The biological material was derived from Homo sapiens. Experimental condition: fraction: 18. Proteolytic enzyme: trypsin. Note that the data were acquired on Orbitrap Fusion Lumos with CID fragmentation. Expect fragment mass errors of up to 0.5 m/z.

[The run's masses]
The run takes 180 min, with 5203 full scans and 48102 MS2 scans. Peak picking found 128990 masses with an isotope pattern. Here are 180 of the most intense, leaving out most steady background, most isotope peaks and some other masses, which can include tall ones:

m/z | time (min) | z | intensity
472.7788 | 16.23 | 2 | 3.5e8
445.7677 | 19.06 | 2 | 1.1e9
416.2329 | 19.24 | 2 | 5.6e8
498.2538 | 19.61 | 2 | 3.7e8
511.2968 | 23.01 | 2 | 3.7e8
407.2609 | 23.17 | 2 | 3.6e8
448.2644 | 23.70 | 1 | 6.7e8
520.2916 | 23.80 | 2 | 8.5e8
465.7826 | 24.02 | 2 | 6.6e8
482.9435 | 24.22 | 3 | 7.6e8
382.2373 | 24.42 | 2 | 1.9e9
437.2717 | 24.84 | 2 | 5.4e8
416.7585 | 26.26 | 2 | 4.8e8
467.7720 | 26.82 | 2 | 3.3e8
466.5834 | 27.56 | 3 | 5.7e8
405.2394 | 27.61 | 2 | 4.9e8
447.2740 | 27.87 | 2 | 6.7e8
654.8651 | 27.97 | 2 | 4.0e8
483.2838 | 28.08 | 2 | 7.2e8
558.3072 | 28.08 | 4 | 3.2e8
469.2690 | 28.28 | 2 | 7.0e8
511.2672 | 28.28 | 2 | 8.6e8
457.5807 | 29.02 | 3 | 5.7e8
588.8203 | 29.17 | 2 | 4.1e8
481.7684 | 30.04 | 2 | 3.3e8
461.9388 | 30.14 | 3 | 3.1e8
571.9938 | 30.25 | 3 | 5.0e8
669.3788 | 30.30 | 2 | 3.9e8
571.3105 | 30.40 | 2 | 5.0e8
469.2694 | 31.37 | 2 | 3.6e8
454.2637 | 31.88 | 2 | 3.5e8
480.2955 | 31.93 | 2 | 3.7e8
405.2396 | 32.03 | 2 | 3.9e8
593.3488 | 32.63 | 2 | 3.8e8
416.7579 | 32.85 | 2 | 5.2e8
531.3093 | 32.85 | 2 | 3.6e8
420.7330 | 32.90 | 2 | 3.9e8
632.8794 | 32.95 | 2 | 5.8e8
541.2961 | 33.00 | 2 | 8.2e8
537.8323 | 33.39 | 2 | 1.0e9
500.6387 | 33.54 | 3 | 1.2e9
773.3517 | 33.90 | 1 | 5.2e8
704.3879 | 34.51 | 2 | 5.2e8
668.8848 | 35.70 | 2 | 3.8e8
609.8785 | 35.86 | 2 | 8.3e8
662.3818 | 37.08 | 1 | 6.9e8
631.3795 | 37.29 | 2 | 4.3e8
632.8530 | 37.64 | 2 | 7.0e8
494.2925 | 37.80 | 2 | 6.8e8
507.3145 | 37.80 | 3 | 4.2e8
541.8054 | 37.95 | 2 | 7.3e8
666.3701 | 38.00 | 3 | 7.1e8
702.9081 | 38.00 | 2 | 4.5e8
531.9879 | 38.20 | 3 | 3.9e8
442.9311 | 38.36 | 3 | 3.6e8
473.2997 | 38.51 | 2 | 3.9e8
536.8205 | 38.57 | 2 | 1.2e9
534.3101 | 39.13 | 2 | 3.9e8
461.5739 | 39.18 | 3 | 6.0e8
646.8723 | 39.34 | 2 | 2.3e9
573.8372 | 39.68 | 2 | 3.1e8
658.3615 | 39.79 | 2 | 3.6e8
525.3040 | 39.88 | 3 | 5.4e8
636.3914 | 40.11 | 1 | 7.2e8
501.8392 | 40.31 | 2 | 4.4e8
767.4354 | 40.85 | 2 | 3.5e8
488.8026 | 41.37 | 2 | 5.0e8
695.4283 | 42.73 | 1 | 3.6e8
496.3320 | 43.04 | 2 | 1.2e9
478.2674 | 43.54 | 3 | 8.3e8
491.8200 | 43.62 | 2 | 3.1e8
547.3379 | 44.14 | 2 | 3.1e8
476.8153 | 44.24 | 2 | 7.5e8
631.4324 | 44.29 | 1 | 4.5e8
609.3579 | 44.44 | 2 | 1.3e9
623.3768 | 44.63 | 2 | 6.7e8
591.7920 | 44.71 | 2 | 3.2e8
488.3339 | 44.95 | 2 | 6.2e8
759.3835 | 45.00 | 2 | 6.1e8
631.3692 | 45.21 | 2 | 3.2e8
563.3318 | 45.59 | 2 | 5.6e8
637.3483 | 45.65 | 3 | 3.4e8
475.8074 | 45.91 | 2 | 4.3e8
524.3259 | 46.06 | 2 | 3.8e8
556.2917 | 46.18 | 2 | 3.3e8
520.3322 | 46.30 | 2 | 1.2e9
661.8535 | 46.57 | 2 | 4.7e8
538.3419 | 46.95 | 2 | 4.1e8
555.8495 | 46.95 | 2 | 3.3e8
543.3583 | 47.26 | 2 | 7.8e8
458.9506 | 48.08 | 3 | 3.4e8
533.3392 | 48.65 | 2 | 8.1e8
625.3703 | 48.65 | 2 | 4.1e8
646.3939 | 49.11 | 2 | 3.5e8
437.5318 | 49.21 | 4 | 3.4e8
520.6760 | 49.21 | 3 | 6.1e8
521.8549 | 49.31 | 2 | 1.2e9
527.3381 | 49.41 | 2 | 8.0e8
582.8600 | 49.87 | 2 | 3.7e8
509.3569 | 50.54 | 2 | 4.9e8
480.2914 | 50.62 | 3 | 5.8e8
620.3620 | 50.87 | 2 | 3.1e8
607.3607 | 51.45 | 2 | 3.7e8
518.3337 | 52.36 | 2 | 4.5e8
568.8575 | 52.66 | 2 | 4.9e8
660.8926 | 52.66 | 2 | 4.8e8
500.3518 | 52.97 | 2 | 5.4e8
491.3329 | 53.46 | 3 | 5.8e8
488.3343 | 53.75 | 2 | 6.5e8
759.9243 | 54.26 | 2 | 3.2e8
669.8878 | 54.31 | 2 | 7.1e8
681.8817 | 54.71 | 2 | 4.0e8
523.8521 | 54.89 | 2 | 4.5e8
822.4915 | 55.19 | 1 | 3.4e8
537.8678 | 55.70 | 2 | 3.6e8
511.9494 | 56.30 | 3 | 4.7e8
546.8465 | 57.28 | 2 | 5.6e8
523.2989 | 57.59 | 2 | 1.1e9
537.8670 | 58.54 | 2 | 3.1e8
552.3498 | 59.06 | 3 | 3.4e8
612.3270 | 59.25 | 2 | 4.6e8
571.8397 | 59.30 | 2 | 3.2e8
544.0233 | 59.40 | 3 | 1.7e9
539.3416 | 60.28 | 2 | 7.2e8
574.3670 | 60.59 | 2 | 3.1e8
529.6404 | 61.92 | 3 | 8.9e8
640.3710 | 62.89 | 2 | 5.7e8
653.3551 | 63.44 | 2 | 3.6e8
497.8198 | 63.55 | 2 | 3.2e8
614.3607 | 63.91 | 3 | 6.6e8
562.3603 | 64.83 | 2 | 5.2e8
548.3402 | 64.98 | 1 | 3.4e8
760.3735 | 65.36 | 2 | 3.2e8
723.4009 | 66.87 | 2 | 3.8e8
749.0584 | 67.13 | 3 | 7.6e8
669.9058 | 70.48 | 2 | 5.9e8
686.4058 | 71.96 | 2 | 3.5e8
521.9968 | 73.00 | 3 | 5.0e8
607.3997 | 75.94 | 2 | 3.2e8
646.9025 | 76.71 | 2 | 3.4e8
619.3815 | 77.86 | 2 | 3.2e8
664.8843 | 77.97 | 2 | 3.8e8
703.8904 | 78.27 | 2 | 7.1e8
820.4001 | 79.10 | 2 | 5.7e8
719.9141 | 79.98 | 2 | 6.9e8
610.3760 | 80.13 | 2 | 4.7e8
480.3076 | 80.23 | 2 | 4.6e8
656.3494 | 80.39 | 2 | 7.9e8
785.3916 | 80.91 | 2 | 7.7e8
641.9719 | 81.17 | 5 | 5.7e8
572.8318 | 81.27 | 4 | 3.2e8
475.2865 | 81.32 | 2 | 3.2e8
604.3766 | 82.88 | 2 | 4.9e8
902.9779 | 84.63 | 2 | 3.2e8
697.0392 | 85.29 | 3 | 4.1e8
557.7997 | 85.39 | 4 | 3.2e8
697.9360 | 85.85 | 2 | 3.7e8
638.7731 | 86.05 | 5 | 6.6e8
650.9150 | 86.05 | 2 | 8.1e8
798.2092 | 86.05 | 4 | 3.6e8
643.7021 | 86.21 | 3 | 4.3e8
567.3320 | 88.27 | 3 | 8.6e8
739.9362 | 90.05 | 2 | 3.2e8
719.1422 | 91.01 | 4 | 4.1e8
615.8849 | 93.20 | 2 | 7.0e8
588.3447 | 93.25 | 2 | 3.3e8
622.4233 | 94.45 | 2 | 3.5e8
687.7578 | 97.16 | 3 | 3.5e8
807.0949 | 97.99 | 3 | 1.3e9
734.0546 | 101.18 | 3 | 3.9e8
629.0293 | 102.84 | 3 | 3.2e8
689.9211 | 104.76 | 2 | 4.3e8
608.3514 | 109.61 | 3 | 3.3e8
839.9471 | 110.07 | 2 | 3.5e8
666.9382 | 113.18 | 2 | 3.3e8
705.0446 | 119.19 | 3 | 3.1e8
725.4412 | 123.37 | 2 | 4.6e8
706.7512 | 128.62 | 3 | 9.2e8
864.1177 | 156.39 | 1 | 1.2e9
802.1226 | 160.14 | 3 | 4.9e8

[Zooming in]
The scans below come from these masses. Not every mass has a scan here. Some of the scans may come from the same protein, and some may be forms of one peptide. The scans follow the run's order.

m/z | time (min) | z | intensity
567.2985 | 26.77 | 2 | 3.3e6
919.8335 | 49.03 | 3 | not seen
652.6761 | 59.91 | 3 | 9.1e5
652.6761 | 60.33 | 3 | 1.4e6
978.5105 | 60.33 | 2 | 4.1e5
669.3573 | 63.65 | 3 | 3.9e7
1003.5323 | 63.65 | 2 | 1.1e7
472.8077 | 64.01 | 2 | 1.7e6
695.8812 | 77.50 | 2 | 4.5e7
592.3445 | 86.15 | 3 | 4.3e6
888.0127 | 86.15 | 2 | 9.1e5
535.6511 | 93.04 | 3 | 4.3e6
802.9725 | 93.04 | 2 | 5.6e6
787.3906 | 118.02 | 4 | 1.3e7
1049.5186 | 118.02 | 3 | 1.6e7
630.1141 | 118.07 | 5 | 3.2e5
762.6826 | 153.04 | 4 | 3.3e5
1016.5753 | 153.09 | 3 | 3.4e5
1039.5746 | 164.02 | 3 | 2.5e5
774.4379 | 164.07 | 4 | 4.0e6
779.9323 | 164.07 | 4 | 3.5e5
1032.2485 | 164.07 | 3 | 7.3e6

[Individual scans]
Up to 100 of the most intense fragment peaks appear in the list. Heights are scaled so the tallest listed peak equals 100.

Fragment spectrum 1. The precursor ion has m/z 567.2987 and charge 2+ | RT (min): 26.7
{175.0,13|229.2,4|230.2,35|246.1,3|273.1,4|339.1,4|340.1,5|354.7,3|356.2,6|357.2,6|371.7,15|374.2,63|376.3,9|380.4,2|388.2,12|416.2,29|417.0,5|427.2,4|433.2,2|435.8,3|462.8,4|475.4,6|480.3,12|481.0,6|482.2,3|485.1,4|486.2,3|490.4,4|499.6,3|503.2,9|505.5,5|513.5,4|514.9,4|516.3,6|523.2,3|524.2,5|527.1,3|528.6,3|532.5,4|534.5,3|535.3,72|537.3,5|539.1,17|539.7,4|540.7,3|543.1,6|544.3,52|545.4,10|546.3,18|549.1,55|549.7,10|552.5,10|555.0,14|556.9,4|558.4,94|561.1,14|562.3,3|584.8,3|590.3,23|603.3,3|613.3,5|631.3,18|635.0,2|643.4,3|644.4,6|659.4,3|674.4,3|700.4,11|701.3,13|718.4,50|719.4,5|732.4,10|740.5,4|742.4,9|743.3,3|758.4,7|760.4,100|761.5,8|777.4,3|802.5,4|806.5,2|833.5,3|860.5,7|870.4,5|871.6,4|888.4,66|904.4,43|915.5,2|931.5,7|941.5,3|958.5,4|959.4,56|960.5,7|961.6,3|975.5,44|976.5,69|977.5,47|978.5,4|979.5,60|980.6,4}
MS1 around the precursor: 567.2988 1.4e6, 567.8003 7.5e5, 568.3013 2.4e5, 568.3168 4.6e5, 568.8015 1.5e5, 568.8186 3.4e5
Candidate sequences:
1) [TMT6plex]-WQSEQAR (confidence 99%)
Protein: Paired amphipathic helix protein Sin3b (SIN3B, O75182)
What each peak is: 175.0 (y1), 229.2 (y2-NH3), 246.1 (y2), 356.2 (y3-H2O), 374.2 (y3), 388.2 (a1), 416.2 (b1), 503.2 (y4), 516.3 (a2), 544.3 (b2), 545.4 (b2 M+1), 558.4 (precursor-H2O^2), 590.3 (y5), 603.3 (a3), 613.3 (b3-H2O), 631.3 (b3), 700.4 (y6-H2O), 701.3 (y6-NH3), 718.4 (y6), 719.4 (y6 M+1), 732.4 (a4), 742.4 (b4-H2O), 760.4 (b4), 761.5 (b4 M+1), 860.5 (a5), 870.4 (b5-H2O), 888.4 (b5), 931.5 (a6), 941.5 (b6-H2O), 959.4 (b6), 960.5 (b6 M+1)

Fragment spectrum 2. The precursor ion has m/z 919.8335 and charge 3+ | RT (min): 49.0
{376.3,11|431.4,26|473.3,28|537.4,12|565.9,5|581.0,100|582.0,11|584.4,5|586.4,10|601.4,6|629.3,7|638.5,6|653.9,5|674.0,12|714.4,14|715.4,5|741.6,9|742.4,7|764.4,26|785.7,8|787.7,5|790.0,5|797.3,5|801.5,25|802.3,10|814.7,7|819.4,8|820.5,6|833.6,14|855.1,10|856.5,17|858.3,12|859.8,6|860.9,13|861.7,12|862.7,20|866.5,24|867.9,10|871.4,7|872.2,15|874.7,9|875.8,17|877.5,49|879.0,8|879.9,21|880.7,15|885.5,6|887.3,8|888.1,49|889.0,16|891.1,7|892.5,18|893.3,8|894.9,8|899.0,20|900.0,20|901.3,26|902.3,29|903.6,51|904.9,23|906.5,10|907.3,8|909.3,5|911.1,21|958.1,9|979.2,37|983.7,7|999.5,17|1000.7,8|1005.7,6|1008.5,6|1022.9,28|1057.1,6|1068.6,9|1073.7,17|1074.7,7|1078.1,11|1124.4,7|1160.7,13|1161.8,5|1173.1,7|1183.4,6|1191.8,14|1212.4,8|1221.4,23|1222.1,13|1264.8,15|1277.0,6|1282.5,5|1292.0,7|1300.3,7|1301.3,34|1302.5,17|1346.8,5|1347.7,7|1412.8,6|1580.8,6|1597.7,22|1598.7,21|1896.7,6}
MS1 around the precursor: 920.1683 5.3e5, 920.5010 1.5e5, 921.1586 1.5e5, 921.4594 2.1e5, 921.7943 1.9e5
Candidate sequences:
1) [TMT6plex]-SPTAQSPTPSVEADSPDQK[TMT6plex]K[TMT6plex] (confidence 99%)
Protein: GRAM domain-containing protein 2B (GRAMD2B, Q96HH9)
What each peak is: 376.3 (y1), 431.4 (y3^2), 537.4 (y5^2), 581.0 (y6^2), 586.4 (b4), 638.5 (y7^2), 674.0 (y8^2), 714.4 (b5), 715.4 (b5 M+1), 801.5 (b6), 802.3 (b6 M+1), 814.7 (y19^3), 879.9 (y12^2), 979.2 (y14^2), 999.5 (b8), 1000.7 (b8 M+1), 1022.9 (y15^2), 1068.6 (a9), 1073.7 (y5), 1074.7 (y5 M+1), 1160.7 (y6), 1161.8 (y6 M+1), 1191.8 (b19^2), 1221.4 (y19^2), 1282.5 (b11), 1346.8 (y8), 1580.8 (b14-NH3), 1597.7 (b14), 1598.7 (b14 M+1)

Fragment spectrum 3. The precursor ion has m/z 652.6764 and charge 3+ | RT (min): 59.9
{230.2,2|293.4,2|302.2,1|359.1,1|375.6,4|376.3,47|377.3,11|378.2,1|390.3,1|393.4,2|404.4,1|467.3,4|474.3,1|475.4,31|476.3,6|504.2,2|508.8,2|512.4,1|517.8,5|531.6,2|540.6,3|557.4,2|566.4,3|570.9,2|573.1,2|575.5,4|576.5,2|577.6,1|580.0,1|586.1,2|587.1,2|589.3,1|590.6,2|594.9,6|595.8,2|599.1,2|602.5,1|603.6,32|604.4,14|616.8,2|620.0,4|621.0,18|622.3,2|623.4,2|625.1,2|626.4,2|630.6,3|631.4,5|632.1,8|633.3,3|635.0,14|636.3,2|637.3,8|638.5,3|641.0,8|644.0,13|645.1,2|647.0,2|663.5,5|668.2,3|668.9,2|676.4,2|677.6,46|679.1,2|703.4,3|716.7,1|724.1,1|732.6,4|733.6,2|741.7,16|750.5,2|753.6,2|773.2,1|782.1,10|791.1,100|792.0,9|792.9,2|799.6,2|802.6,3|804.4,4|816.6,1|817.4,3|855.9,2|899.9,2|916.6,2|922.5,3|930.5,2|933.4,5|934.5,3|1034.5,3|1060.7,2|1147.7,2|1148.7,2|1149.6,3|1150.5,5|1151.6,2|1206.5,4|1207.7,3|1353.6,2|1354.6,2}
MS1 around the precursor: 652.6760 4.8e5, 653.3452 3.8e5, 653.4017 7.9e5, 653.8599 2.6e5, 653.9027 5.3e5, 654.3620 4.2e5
Candidate sequences:
1) [TMT6plex]-M[Oxidation]PTTQETDGFQVK[TMT6plex] (confidence 99%)
Protein: SWI/SNF-related matrix-associated actin-dependent regulator of chromatin subfamily D member 2 (SMARCD2, Q92925)
What each peak is: 376.3 (y1), 377.3 (y1 M+1), 467.3 (b6^2), 475.4 (y2), 476.3 (y2 M+1), 517.8 (b7^2), 594.9 (b9-H2O^2), 603.6 (y3), 604.4 (y3 M+1), 632.1 (y9-H2O^2), 641.0 (y9^2), 677.6 (b10^2), 741.7 (b11^2 or y11^2), 782.1 (b12-H2O^2 or y12-NH3^2), 791.1 (b12^2), 804.4 (b5), 922.5 (y6), 933.4 (b6), 934.5 (b6 M+1), 1034.5 (b7), 1149.6 (b8), 1206.5 (b9), 1207.7 (b9 M+1)

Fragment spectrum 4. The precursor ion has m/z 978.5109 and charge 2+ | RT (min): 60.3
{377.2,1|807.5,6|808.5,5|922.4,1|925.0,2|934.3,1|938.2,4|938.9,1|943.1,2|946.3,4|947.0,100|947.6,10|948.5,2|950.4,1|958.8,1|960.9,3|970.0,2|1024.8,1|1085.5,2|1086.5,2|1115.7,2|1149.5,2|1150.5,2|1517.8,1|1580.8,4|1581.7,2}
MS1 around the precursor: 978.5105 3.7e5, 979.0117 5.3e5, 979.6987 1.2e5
Candidate sequences:
1) [TMT6plex]-M[Oxidation]PTTQETDGFQVK[TMT6plex] (confidence 90%)
Protein: SWI/SNF-related matrix-associated actin-dependent regulator of chromatin subfamily D member 2 (SMARCD2, Q92925)
What each peak is: 377.2 (b1), 807.5 (y5), 1149.5 (b8), 1580.8 (b12), 1581.7 (b12 M+1)

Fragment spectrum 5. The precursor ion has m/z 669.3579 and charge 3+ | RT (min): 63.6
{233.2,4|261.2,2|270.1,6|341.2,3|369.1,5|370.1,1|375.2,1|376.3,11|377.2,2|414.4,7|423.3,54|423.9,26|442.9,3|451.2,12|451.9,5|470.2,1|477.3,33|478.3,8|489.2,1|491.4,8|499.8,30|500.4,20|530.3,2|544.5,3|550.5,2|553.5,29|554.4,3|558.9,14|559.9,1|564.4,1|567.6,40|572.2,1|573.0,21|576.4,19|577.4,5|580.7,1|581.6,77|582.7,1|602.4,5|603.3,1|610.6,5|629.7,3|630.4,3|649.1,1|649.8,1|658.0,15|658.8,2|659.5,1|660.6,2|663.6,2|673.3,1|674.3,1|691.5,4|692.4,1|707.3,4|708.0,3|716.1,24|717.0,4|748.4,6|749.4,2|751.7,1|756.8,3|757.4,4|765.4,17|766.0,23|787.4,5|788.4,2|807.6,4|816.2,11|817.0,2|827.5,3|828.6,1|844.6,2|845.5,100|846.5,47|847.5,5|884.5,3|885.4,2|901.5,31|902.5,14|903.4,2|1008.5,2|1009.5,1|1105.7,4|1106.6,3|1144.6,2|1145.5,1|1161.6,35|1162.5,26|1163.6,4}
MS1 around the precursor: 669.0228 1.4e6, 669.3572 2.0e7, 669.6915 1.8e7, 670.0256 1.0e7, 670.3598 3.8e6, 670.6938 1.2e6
Candidate sequences:
1) [TMT6plex]-DGSLANNPYPGDVTK[TMT6plex] (confidence 99%)
Protein: Ubiquitin-associated protein 2 (UBAP2, Q5T6F2)
What each peak is: 376.3 (y1), 377.2 (y1 M+1), 423.3 (y6^2), 451.2 (b7^2), 477.3 (y2), 478.3 (y2 M+1), 499.8 (b8^2), 553.5 (y8^2), 576.4 (y3), 577.4 (y3 M+1), 581.6 (b9^2), 602.4 (b4), 603.3 (b4 M+1), 610.6 (y9^2), 691.5 (y4), 692.4 (y4 M+1), 716.1 (b12^2), 748.4 (y5), 749.4 (y5 M+1), 765.4 (b13^2), 787.4 (b6), 788.4 (b6 M+1), 816.2 (b14^2), 827.5 (y6-H2O), 828.6 (y6-H2O M+1), 845.5 (y6), 846.5 (y6 M+1), 884.5 (b7-NH3), 885.4 (b7-NH3 M+1), 901.5 (b7), 902.5 (b7 M+1), 1105.7 (y8), 1106.6 (y8 M+1), 1144.6 (b9-NH3), 1145.5 (b9-NH3 M+1), 1161.6 (b9), 1162.5 (b9 M+1)

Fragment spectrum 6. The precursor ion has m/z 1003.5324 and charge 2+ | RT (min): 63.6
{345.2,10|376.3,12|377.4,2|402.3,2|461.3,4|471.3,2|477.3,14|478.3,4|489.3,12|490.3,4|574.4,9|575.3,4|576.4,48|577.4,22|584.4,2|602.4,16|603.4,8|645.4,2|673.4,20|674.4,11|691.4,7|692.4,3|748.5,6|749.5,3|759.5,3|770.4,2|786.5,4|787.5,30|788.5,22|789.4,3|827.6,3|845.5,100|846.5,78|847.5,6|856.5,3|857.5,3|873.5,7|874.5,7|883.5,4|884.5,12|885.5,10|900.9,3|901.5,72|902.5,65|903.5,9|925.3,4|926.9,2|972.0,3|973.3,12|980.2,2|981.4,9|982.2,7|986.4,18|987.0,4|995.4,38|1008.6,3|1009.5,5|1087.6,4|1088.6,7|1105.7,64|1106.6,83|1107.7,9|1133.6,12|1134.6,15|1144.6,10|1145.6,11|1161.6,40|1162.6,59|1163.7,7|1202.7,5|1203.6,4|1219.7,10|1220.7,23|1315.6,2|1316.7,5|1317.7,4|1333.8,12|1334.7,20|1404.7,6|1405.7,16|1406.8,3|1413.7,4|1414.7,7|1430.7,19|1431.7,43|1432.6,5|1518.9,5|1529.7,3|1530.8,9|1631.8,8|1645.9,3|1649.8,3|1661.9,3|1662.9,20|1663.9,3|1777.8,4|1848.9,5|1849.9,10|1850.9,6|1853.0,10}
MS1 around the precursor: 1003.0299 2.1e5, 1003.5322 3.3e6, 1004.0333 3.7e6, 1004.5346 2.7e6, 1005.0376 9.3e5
The same neutral mass as scan 5, in a different charge state and at about the same time. Recurring here: scan 5's b9, y1, y2, y3, y4, y5, y6 and y8.
Candidate sequences:
1) [TMT6plex]-DGSLANNPYPGDVTK[TMT6plex] (confidence 99%)
Protein: Ubiquitin-associated protein 2 (UBAP2, Q5T6F2)
What each peak is: 345.2 (b1), 376.3 (y1), 377.4 (y1 M+1), 402.3 (b2), 461.3 (a3), 471.3 (b3-H2O), 477.3 (y2), 478.3 (y2 M+1), 489.3 (b3), 490.3 (b3 M+1), 574.4 (a4), 576.4 (y3), 577.4 (y3 M+1), 584.4 (b4-H2O), 602.4 (b4), 603.4 (b4 M+1), 645.4 (a5), 673.4 (b5), 691.4 (y4), 692.4 (y4 M+1), 748.5 (y5), 749.5 (y5 M+1), 770.4 (b6-NH3), 787.5 (b6), 827.6 (y6-H2O), 845.5 (y6), 873.5 (a7), 883.5 (b7-H2O), 884.5 (b7-NH3), 901.5 (b7), 995.4 (precursor-NH3^2), 1008.6 (y7), 1087.6 (y8-H2O), 1088.6 (y8-NH3), 1105.7 (y8), 1133.6 (a9), 1144.6 (b9-NH3), 1161.6 (b9), 1202.7 (y9-NH3), 1203.6 (y9-NH3 M+1), 1219.7 (y9), 1315.6 (b11), 1316.7 (y10-NH3), 1317.7 (y10-NH3 M+1), 1333.8 (y10), 1404.7 (y11), 1413.7 (b12-NH3), 1430.7 (b12), 1529.7 (b13), 1661.9 (y14)

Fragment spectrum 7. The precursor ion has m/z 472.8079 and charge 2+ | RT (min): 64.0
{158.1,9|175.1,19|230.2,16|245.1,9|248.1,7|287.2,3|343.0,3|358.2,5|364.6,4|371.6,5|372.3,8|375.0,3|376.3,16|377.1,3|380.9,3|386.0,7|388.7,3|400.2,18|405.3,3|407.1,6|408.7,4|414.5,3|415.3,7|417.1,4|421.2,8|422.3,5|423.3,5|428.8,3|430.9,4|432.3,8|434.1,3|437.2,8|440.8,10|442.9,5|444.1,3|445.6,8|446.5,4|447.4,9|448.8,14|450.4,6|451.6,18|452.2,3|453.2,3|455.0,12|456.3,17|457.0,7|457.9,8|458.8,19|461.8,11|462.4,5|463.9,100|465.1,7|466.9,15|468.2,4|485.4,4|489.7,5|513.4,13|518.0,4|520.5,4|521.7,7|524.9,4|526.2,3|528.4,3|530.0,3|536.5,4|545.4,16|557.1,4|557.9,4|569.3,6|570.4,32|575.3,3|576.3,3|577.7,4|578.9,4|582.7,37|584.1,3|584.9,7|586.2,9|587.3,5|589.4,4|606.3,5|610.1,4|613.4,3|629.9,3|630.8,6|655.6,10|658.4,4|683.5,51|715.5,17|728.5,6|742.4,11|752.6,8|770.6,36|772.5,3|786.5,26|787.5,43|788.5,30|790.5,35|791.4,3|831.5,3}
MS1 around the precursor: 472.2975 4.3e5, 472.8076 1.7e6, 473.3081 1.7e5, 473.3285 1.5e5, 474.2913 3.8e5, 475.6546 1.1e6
Candidate sequences:
1) [TMT6plex]-GILGLSR (confidence 99%)
Protein: Rho guanine nucleotide exchange factor 40 (ARHGEF40, Q8TER5)
What each peak is: 158.1 (y1-NH3), 175.1 (y1), 245.1 (y2-NH3), 287.2 (b1), 358.2 (y3-NH3), 372.3 (a2), 400.2 (b2), 432.3 (y4), 463.9 (precursor-H2O^2), 485.4 (a3), 513.4 (b3), 545.4 (y5), 570.4 (b4), 658.4 (y6), 683.5 (b5), 770.6 (b6)

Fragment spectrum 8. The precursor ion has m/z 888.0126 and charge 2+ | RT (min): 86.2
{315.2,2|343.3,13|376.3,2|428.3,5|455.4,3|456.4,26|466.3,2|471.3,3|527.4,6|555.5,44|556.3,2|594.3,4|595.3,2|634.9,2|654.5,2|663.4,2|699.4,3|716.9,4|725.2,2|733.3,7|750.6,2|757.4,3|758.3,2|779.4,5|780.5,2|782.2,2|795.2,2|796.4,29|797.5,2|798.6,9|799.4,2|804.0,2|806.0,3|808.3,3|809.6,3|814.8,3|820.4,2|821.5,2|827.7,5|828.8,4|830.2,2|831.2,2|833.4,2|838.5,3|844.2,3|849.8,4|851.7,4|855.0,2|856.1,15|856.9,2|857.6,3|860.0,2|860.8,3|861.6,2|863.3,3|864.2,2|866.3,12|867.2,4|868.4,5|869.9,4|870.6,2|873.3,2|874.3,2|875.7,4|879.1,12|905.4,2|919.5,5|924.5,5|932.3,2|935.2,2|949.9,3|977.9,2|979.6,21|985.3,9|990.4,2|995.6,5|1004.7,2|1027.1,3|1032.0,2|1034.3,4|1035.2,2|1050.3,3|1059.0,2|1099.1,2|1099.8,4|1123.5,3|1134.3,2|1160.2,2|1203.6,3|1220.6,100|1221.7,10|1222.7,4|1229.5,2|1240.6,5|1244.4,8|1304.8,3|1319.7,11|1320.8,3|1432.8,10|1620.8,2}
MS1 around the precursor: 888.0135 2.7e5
Candidate sequences:
1) [TMT6plex]-LLVPQAQPPMPAQR (confidence 99%)
Protein: SWI/SNF-related matrix-associated actin-dependent regulator of chromatin subfamily D member 2 (SMARCD2, Q92925)
What each peak is: 343.3 (b1), 428.3 (a2), 456.4 (b2), 471.3 (y4), 527.4 (a3), 555.5 (b3), 556.3 (b3 M+1), 699.4 (y6), 716.9 (y13^2), 779.4 (y7-NH3), 796.4 (y7), 797.5 (y7 M+1), 851.7 (b6), 879.1 (precursor-H2O^2), 924.5 (y8), 979.6 (b7), 995.6 (y9), 1123.5 (y10), 1203.6 (y11-NH3), 1220.6 (y11), 1221.7 (y11 M+1), 1304.8 (b10), 1319.7 (y12), 1320.8 (y12 M+1), 1432.8 (y13)

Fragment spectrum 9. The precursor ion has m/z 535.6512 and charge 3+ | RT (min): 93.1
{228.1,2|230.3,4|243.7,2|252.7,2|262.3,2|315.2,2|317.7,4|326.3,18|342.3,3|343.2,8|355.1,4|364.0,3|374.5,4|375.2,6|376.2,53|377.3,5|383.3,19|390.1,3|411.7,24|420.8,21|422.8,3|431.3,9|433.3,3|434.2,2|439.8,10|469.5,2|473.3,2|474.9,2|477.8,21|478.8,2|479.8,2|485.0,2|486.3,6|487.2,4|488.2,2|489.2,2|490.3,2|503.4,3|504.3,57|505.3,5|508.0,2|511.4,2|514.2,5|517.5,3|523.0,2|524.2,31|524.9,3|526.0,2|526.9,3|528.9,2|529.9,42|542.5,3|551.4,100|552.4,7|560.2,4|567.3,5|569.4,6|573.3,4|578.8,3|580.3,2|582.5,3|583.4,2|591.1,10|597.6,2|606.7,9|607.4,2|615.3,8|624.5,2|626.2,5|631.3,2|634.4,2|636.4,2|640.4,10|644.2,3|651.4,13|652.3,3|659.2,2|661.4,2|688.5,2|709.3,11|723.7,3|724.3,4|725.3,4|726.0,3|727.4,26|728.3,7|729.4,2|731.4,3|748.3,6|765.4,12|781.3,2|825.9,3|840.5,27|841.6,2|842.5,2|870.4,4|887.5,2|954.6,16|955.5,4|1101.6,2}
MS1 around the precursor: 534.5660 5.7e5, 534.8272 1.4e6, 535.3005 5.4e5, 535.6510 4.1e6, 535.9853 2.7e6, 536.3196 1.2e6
Candidate sequences:
1) [TMT6plex]-IPEASLNFQK[TMT6plex] (confidence 99%)
Protein: Centrosomal protein of 170 kDa protein B (CEP170B, Q9Y4F5)
What each peak is: 326.3 (y3^2), 343.2 (b1), 376.2 (y1), 377.3 (y1 M+1), 383.3 (y4^2), 411.7 (b6-H2O^2), 420.8 (b6^2), 439.8 (y5^2), 477.8 (b7^2), 486.3 (y2-H2O), 504.3 (y2), 505.3 (y2 M+1), 529.9 (precursor-H2O^3), 551.4 (b8^2 or b3-H2O), 569.4 (b3), 640.4 (b4), 651.4 (y3), 652.3 (y3 M+1), 709.3 (b5-H2O), 727.4 (b5), 728.3 (b5 M+1), 765.4 (y4), 840.5 (b6), 841.6 (b6 M+1), 954.6 (b7), 955.5 (b7 M+1), 1101.6 (b8)

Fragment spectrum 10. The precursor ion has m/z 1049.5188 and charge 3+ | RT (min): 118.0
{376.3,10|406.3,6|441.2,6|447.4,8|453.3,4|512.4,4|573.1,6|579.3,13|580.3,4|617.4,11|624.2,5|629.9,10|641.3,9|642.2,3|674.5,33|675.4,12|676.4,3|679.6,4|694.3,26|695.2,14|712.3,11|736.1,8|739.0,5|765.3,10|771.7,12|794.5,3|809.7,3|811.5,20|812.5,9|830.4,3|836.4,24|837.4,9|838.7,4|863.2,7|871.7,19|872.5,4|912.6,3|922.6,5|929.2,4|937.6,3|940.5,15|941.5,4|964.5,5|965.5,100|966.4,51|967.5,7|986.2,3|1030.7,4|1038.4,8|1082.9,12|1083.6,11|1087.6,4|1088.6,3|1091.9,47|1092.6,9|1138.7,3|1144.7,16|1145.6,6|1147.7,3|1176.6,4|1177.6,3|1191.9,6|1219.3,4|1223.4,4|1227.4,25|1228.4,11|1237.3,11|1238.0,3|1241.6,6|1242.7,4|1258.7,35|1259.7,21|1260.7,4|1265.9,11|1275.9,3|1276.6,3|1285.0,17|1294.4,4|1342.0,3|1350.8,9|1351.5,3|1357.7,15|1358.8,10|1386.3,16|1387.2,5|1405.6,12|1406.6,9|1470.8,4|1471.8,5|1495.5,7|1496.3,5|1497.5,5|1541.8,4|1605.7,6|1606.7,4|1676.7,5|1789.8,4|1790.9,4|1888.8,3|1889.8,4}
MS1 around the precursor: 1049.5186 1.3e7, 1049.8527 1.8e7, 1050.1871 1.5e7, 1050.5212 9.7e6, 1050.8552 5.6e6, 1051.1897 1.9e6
Candidate sequences:
1) [TMT6plex]-FSDDAAEPNNDAEALVNGFEHGGLAK[TMT6plex] (confidence 99%)
Protein: Protein bicaudal D homolog 2 (BICD2, Q8TD16)
What each peak is: 376.3 (y1), 406.3 (y6^2), 447.4 (y2), 579.3 (b3), 580.3 (b3 M+1), 617.4 (y4), 629.9 (y10^2), 674.5 (y5), 675.4 (y5 M+1), 679.6 (y11^2), 694.3 (b4), 695.2 (b4 M+1), 736.1 (y12^2), 765.3 (b5), 771.7 (y13^2), 811.5 (y6), 812.5 (y6 M+1), 836.4 (b6), 837.4 (b6 M+1), 871.7 (y15^2), 922.6 (y7-H2O), 929.2 (y16^2), 940.5 (y7), 941.5 (y7 M+1), 965.5 (b7), 966.4 (b7 M+1), 986.2 (y17^2), 1030.7 (b18^2), 1087.6 (y8), 1088.6 (y8 M+1), 1091.9 (y19^2), 1144.7 (y9), 1145.6 (y9 M+1), 1176.6 (b9), 1177.6 (b9 M+1), 1227.4 (y22^2), 1237.3 (b21^2), 1241.6 (y10-NH3), 1242.7 (y10-NH3 M+1), 1258.7 (y10), 1259.7 (y10 M+1), 1265.9 (b22^2), 1285.0 (y23^2 or b23-H2O^2), 1350.8 (b24^2), 1357.7 (y11), 1358.8 (y11 M+1), 1386.3 (b25^2), 1405.6 (b11), 1406.6 (b11 M+1), 1470.8 (y12), 1541.8 (y13), 1605.7 (b13), 1606.7 (b13 M+1), 1676.7 (b14), 1789.8 (b15), 1790.9 (b15 M+1), 1888.8 (b16), 1889.8 (b16 M+1)

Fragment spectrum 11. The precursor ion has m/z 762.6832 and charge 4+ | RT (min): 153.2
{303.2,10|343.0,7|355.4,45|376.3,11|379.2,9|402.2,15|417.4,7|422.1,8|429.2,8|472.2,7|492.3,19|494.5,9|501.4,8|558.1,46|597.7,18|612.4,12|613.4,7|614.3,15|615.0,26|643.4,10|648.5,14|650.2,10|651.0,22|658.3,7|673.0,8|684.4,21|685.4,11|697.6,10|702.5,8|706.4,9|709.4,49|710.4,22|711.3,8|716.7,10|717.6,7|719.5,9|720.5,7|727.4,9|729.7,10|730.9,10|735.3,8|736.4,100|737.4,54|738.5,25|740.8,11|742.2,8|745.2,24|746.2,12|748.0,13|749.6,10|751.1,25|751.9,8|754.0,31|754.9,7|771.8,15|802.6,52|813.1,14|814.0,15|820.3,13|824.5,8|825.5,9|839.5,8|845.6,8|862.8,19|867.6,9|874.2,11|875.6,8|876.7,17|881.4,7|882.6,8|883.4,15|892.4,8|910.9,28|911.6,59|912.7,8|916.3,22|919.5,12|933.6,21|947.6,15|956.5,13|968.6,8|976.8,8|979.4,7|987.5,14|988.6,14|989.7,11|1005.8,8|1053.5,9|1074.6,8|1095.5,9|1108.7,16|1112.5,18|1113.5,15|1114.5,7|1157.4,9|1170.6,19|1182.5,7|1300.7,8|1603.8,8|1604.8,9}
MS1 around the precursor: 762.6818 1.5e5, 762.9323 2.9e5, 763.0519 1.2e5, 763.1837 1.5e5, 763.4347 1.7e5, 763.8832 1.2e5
Candidate sequences:
1) [TMT6plex]-QAPPLPPALIPALSQLQDSGDPPLVQR (confidence 90%)
Protein: Rho guanine nucleotide exchange factor 40 (ARHGEF40, Q8TER5)
What each peak is: 303.2 (y2), 355.4 (y6^2), 402.2 (y3), 429.2 (b2), 558.1 (b9^2), 612.4 (y5), 709.4 (y6), 710.4 (y6 M+1), 719.5 (b5-NH3), 736.4 (b5), 737.4 (b5 M+1), 824.5 (y7), 862.8 (b15^2 or y16^2), 881.4 (y8), 968.6 (y9), 1112.5 (b20^2), 1170.6 (b21^2)

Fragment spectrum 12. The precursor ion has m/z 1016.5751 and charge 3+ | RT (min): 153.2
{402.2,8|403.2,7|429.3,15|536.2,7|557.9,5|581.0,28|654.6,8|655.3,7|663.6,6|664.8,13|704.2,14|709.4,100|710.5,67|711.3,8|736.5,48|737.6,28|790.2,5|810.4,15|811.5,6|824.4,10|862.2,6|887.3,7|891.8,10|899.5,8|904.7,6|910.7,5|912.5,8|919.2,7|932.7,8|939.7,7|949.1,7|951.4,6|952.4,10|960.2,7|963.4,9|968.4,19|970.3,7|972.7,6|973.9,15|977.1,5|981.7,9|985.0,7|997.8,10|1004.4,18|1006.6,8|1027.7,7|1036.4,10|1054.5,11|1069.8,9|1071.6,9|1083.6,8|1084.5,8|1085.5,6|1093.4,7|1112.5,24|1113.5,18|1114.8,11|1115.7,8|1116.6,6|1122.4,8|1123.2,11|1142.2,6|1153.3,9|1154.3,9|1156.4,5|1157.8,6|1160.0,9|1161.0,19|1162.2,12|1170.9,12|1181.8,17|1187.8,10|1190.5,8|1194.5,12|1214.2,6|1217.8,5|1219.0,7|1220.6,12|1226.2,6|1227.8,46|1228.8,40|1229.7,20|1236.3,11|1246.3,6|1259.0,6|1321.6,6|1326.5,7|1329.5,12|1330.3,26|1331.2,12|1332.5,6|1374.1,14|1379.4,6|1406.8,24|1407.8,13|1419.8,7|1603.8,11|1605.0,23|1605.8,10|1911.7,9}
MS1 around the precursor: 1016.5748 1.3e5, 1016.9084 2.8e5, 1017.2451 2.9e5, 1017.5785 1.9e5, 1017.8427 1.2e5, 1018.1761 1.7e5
Same neutral mass as scan 11, in a different charge state and at about the same time. Shared peaks include that scan's b2, b5, b20^2, y3, y6, y7 and y9.
Candidate sequences:
1) [TMT6plex]-QAPPLPPALIPALSQLQDSGDPPLVQR (confidence 90%)
Protein: Rho guanine nucleotide exchange factor 40 (ARHGEF40, Q8TER5)
What each peak is: 402.2 (y3), 429.3 (b2), 709.4 (y6), 736.5 (b5), 737.6 (b5 M+1), 824.4 (y7), 912.5 (b7-H2O), 919.2 (b16^2), 951.4 (y9-NH3), 968.4 (y9), 1083.6 (y10), 1112.5 (b20^2), 1114.8 (b9), 1115.7 (b9 M+1), 1194.5 (y11-NH3), 1227.8 (b10), 1228.8 (b10 M+1)

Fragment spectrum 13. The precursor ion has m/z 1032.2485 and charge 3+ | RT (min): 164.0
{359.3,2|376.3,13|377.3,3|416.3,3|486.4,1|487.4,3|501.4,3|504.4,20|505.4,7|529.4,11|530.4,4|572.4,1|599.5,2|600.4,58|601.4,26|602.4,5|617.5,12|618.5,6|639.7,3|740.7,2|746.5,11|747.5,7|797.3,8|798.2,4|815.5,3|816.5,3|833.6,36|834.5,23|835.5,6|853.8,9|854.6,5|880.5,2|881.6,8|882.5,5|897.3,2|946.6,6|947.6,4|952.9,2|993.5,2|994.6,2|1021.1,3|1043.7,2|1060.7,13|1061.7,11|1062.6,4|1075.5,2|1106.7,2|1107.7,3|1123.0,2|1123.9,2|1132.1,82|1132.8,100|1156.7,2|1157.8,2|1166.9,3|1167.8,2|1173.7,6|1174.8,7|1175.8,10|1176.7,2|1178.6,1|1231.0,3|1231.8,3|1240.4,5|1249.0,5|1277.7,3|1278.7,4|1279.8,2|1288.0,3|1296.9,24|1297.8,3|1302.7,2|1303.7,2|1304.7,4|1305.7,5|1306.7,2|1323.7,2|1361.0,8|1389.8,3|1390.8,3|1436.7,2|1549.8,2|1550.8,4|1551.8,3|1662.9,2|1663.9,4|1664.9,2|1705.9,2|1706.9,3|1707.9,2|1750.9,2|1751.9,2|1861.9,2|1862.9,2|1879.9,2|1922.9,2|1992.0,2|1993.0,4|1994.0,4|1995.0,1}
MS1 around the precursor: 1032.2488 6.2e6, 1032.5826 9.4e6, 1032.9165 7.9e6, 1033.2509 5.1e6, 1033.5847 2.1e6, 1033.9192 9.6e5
Candidate sequences:
1) [TMT6plex]-EGLAPPSPSLVSDLLSELNISEIQK[TMT6plex] (confidence 99%)
Protein: Protein bicaudal D homolog 2 (BICD2, Q8TD16)
What each peak is: 376.3 (y1), 377.3 (y1 M+1), 416.3 (b2), 487.4 (y2-NH3), 501.4 (a3), 504.4 (y2), 505.4 (y2 M+1), 529.4 (b3), 530.4 (b3 M+1), 600.4 (b4), 601.4 (b4 M+1), 617.5 (y3), 618.5 (y3 M+1), 740.7 (b13^2), 746.5 (y4), 747.5 (y4 M+1), 797.3 (b14^2), 815.5 (y5-H2O), 833.6 (y5), 834.5 (y5 M+1), 853.8 (b15^2), 881.6 (b7), 882.5 (b7 M+1), 946.6 (y6), 1043.7 (y7-NH3), 1060.7 (y7), 1107.7 (y18^2), 1132.1 (b20^2), 1173.7 (y8), 1277.7 (b11), 1389.8 (y10)

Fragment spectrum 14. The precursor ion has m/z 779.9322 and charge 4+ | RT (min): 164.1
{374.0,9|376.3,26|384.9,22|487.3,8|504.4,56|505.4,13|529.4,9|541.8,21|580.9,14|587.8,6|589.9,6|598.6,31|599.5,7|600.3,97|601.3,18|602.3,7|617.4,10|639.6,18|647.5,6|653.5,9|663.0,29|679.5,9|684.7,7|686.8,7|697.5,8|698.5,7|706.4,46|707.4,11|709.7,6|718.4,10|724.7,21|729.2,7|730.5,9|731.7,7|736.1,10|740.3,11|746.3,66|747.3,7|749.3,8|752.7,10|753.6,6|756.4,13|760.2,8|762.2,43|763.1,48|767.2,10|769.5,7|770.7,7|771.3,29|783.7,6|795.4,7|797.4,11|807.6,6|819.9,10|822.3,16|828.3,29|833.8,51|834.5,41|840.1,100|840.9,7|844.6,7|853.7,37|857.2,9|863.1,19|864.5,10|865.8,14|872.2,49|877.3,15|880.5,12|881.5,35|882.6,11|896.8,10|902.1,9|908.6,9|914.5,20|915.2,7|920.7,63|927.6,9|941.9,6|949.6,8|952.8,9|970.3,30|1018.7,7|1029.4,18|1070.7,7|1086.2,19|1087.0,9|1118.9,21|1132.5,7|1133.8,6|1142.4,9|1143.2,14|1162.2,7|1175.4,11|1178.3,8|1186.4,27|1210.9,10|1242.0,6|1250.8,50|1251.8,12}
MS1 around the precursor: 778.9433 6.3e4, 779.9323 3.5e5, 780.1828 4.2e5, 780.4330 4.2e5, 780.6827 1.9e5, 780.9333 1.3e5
Against scan 13, this peptide measures about 21.98 Da heavier. Recurring here: that scan's b4, b7, b13^2, b15^2, y1, y2, y3 and y4. Shifted by that mass, divided by the ion's charge: scan 13's y18^2 to 1118.9.
Candidate sequences:
1) [TMT6plex]-EGLAPPSPSLVSDLLSELNISEIQK[TMT6plex], carrying a sodium ion in place of a proton (+21.982 Da) at an undetermined site (confidence 90%)
Protein: Protein bicaudal D homolog 2 (BICD2, Q8TD16)
What each peak is: 374.0 (y4^2), 376.3 (y1), 487.3 (y2-NH3), 504.4 (y2), 505.4 (y2 M+1), 529.4 (b3), 600.3 (b4), 601.3 (b4 M+1), 617.4 (y3), 663.0 (y9^2), 697.5 (b5), 706.4 (y10^2), 740.3 (b13^2), 746.3 (y4), 747.3 (y4 M+1), 763.1 (y11^2), 844.6 (b15-H2O^2), 853.7 (b15^2), 877.3 (y13^2), 881.5 (b7), 882.6 (b7 M+1), 920.7 (y14^2), 970.3 (y15^2), 1086.2 (b19^2), 1118.9 (y18^2), 1133.8 (b20-H2O^2), 1162.2 (y19^2), 1186.4 (b21^2), 1210.9 (y20^2), 1250.8 (b22^2)

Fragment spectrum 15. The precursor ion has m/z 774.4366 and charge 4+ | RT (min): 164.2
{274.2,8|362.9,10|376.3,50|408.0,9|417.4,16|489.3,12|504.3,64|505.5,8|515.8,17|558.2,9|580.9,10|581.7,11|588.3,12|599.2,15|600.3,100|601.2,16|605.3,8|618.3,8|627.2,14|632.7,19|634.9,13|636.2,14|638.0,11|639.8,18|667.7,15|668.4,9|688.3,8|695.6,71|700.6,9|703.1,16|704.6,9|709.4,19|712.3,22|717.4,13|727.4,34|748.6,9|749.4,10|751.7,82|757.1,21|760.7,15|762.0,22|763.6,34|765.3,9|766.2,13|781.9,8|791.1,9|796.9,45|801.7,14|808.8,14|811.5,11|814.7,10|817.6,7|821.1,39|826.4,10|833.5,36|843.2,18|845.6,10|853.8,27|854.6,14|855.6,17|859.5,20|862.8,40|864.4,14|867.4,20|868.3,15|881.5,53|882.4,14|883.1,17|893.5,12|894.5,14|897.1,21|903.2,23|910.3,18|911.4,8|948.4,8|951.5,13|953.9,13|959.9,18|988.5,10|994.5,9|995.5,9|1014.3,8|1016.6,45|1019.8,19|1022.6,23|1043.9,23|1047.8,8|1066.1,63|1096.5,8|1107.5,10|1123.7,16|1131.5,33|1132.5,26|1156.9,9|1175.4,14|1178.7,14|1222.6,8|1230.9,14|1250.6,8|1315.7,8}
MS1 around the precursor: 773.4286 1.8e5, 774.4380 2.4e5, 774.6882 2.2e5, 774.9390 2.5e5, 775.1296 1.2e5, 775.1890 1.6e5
Same neutral mass as scan 13, at another charge and at about the same time. The peaks in common include scan 13's b4, b7, b14^2, b15^2, y1, y2 and y5.
Candidate sequences:
1) [TMT6plex]-EGLAPPSPSLVSDLLSELNISEIQK[TMT6plex] (confidence 90%)
Protein: Protein bicaudal D homolog 2 (BICD2, Q8TD16)
What each peak is: 376.3 (y1), 417.4 (y5^2), 504.3 (y2), 505.5 (y2 M+1), 600.3 (b4), 601.2 (b4 M+1), 695.6 (y10^2), 796.9 (b14^2), 833.5 (y5), 853.8 (b15^2), 881.5 (b7), 882.4 (b7 M+1), 897.1 (b16^2), 1066.1 (b19-H2O^2), 1131.5 (b20^2), 1175.4 (b21^2), 1178.7 (b10)

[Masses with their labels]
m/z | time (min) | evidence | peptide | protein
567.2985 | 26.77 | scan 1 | [TMT6plex]-WQSEQAR | SIN3B
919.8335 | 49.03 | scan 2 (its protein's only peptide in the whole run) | [TMT6plex]-SPTAQSPTPSVEADSPDQK[TMT6plex]K[TMT6plex] | GRAMD2B (rests on one peptide)
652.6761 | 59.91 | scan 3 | [TMT6plex]-M[Oxidation]PTTQETDGFQVK[TMT6plex] | SMARCD2
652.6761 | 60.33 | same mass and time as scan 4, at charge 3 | [TMT6plex]-M[Oxidation]PTTQETDGFQVK[TMT6plex] | SMARCD2
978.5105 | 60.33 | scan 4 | [TMT6plex]-M[Oxidation]PTTQETDGFQVK[TMT6plex] | SMARCD2
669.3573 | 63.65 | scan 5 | [TMT6plex]-DGSLANNPYPGDVTK[TMT6plex] | UBAP2
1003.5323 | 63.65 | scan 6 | [TMT6plex]-DGSLANNPYPGDVTK[TMT6plex] | UBAP2
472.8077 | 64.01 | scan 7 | [TMT6plex]-GILGLSR | ARHGEF40
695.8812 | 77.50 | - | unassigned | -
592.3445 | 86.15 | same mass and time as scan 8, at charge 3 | [TMT6plex]-LLVPQAQPPMPAQR | SMARCD2
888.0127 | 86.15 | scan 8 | [TMT6plex]-LLVPQAQPPMPAQR | SMARCD2
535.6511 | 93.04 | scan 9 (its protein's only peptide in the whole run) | [TMT6plex]-IPEASLNFQK[TMT6plex] | CEP170B (rests on one peptide)
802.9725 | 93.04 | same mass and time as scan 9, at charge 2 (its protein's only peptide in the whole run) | [TMT6plex]-IPEASLNFQK[TMT6plex] | CEP170B (rests on one peptide)
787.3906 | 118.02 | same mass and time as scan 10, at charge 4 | [TMT6plex]-FSDDAAEPNNDAEALVNGFEHGGLAK[TMT6plex] | BICD2
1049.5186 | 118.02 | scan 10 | [TMT6plex]-FSDDAAEPNNDAEALVNGFEHGGLAK[TMT6plex] | BICD2
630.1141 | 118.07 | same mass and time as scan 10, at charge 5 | [TMT6plex]-FSDDAAEPNNDAEALVNGFEHGGLAK[TMT6plex] | BICD2
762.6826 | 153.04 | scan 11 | [TMT6plex]-QAPPLPPALIPALSQLQDSGDPPLVQR | ARHGEF40
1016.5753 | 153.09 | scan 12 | [TMT6plex]-QAPPLPPALIPALSQLQDSGDPPLVQR | ARHGEF40
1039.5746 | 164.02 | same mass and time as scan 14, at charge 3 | [TMT6plex]-EGLAPPSPSLVSDLLSELNISEIQK[TMT6plex] with a sodium ion in place of a proton (+21.982 Da) (unlocalised) | BICD2
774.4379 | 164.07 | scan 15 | [TMT6plex]-EGLAPPSPSLVSDLLSELNISEIQK[TMT6plex] | BICD2
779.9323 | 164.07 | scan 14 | [TMT6plex]-EGLAPPSPSLVSDLLSELNISEIQK[TMT6plex] and a sodium ion in place of a proton (+21.982 Da), position not fixed by the fragments | BICD2
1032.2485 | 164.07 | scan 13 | [TMT6plex]-EGLAPPSPSLVSDLLSELNISEIQK[TMT6plex] | BICD2

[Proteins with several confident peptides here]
- Scans 3, 4 and 8: 2 peptides of SWI/SNF-related matrix-associated actin-dependent regulator of chromatin subfamily D member 2 (SMARCD2, Q92925). These scans cover residues 119-132 and 277-289 of its 531 residues.
- Scans 7, 11 and 12: 2 peptides of Rho guanine nucleotide exchange factor 40 (ARHGEF40, Q8TER5). These scans cover residues 596-622 and 1499-1505 of its 1519 residues.
- Scans 10, 13, 14 and 15: 2 peptides of Protein bicaudal D homolog 2 (BICD2, Q8TD16). These scans cover residues 285-310 and 323-347 of its 824 residues.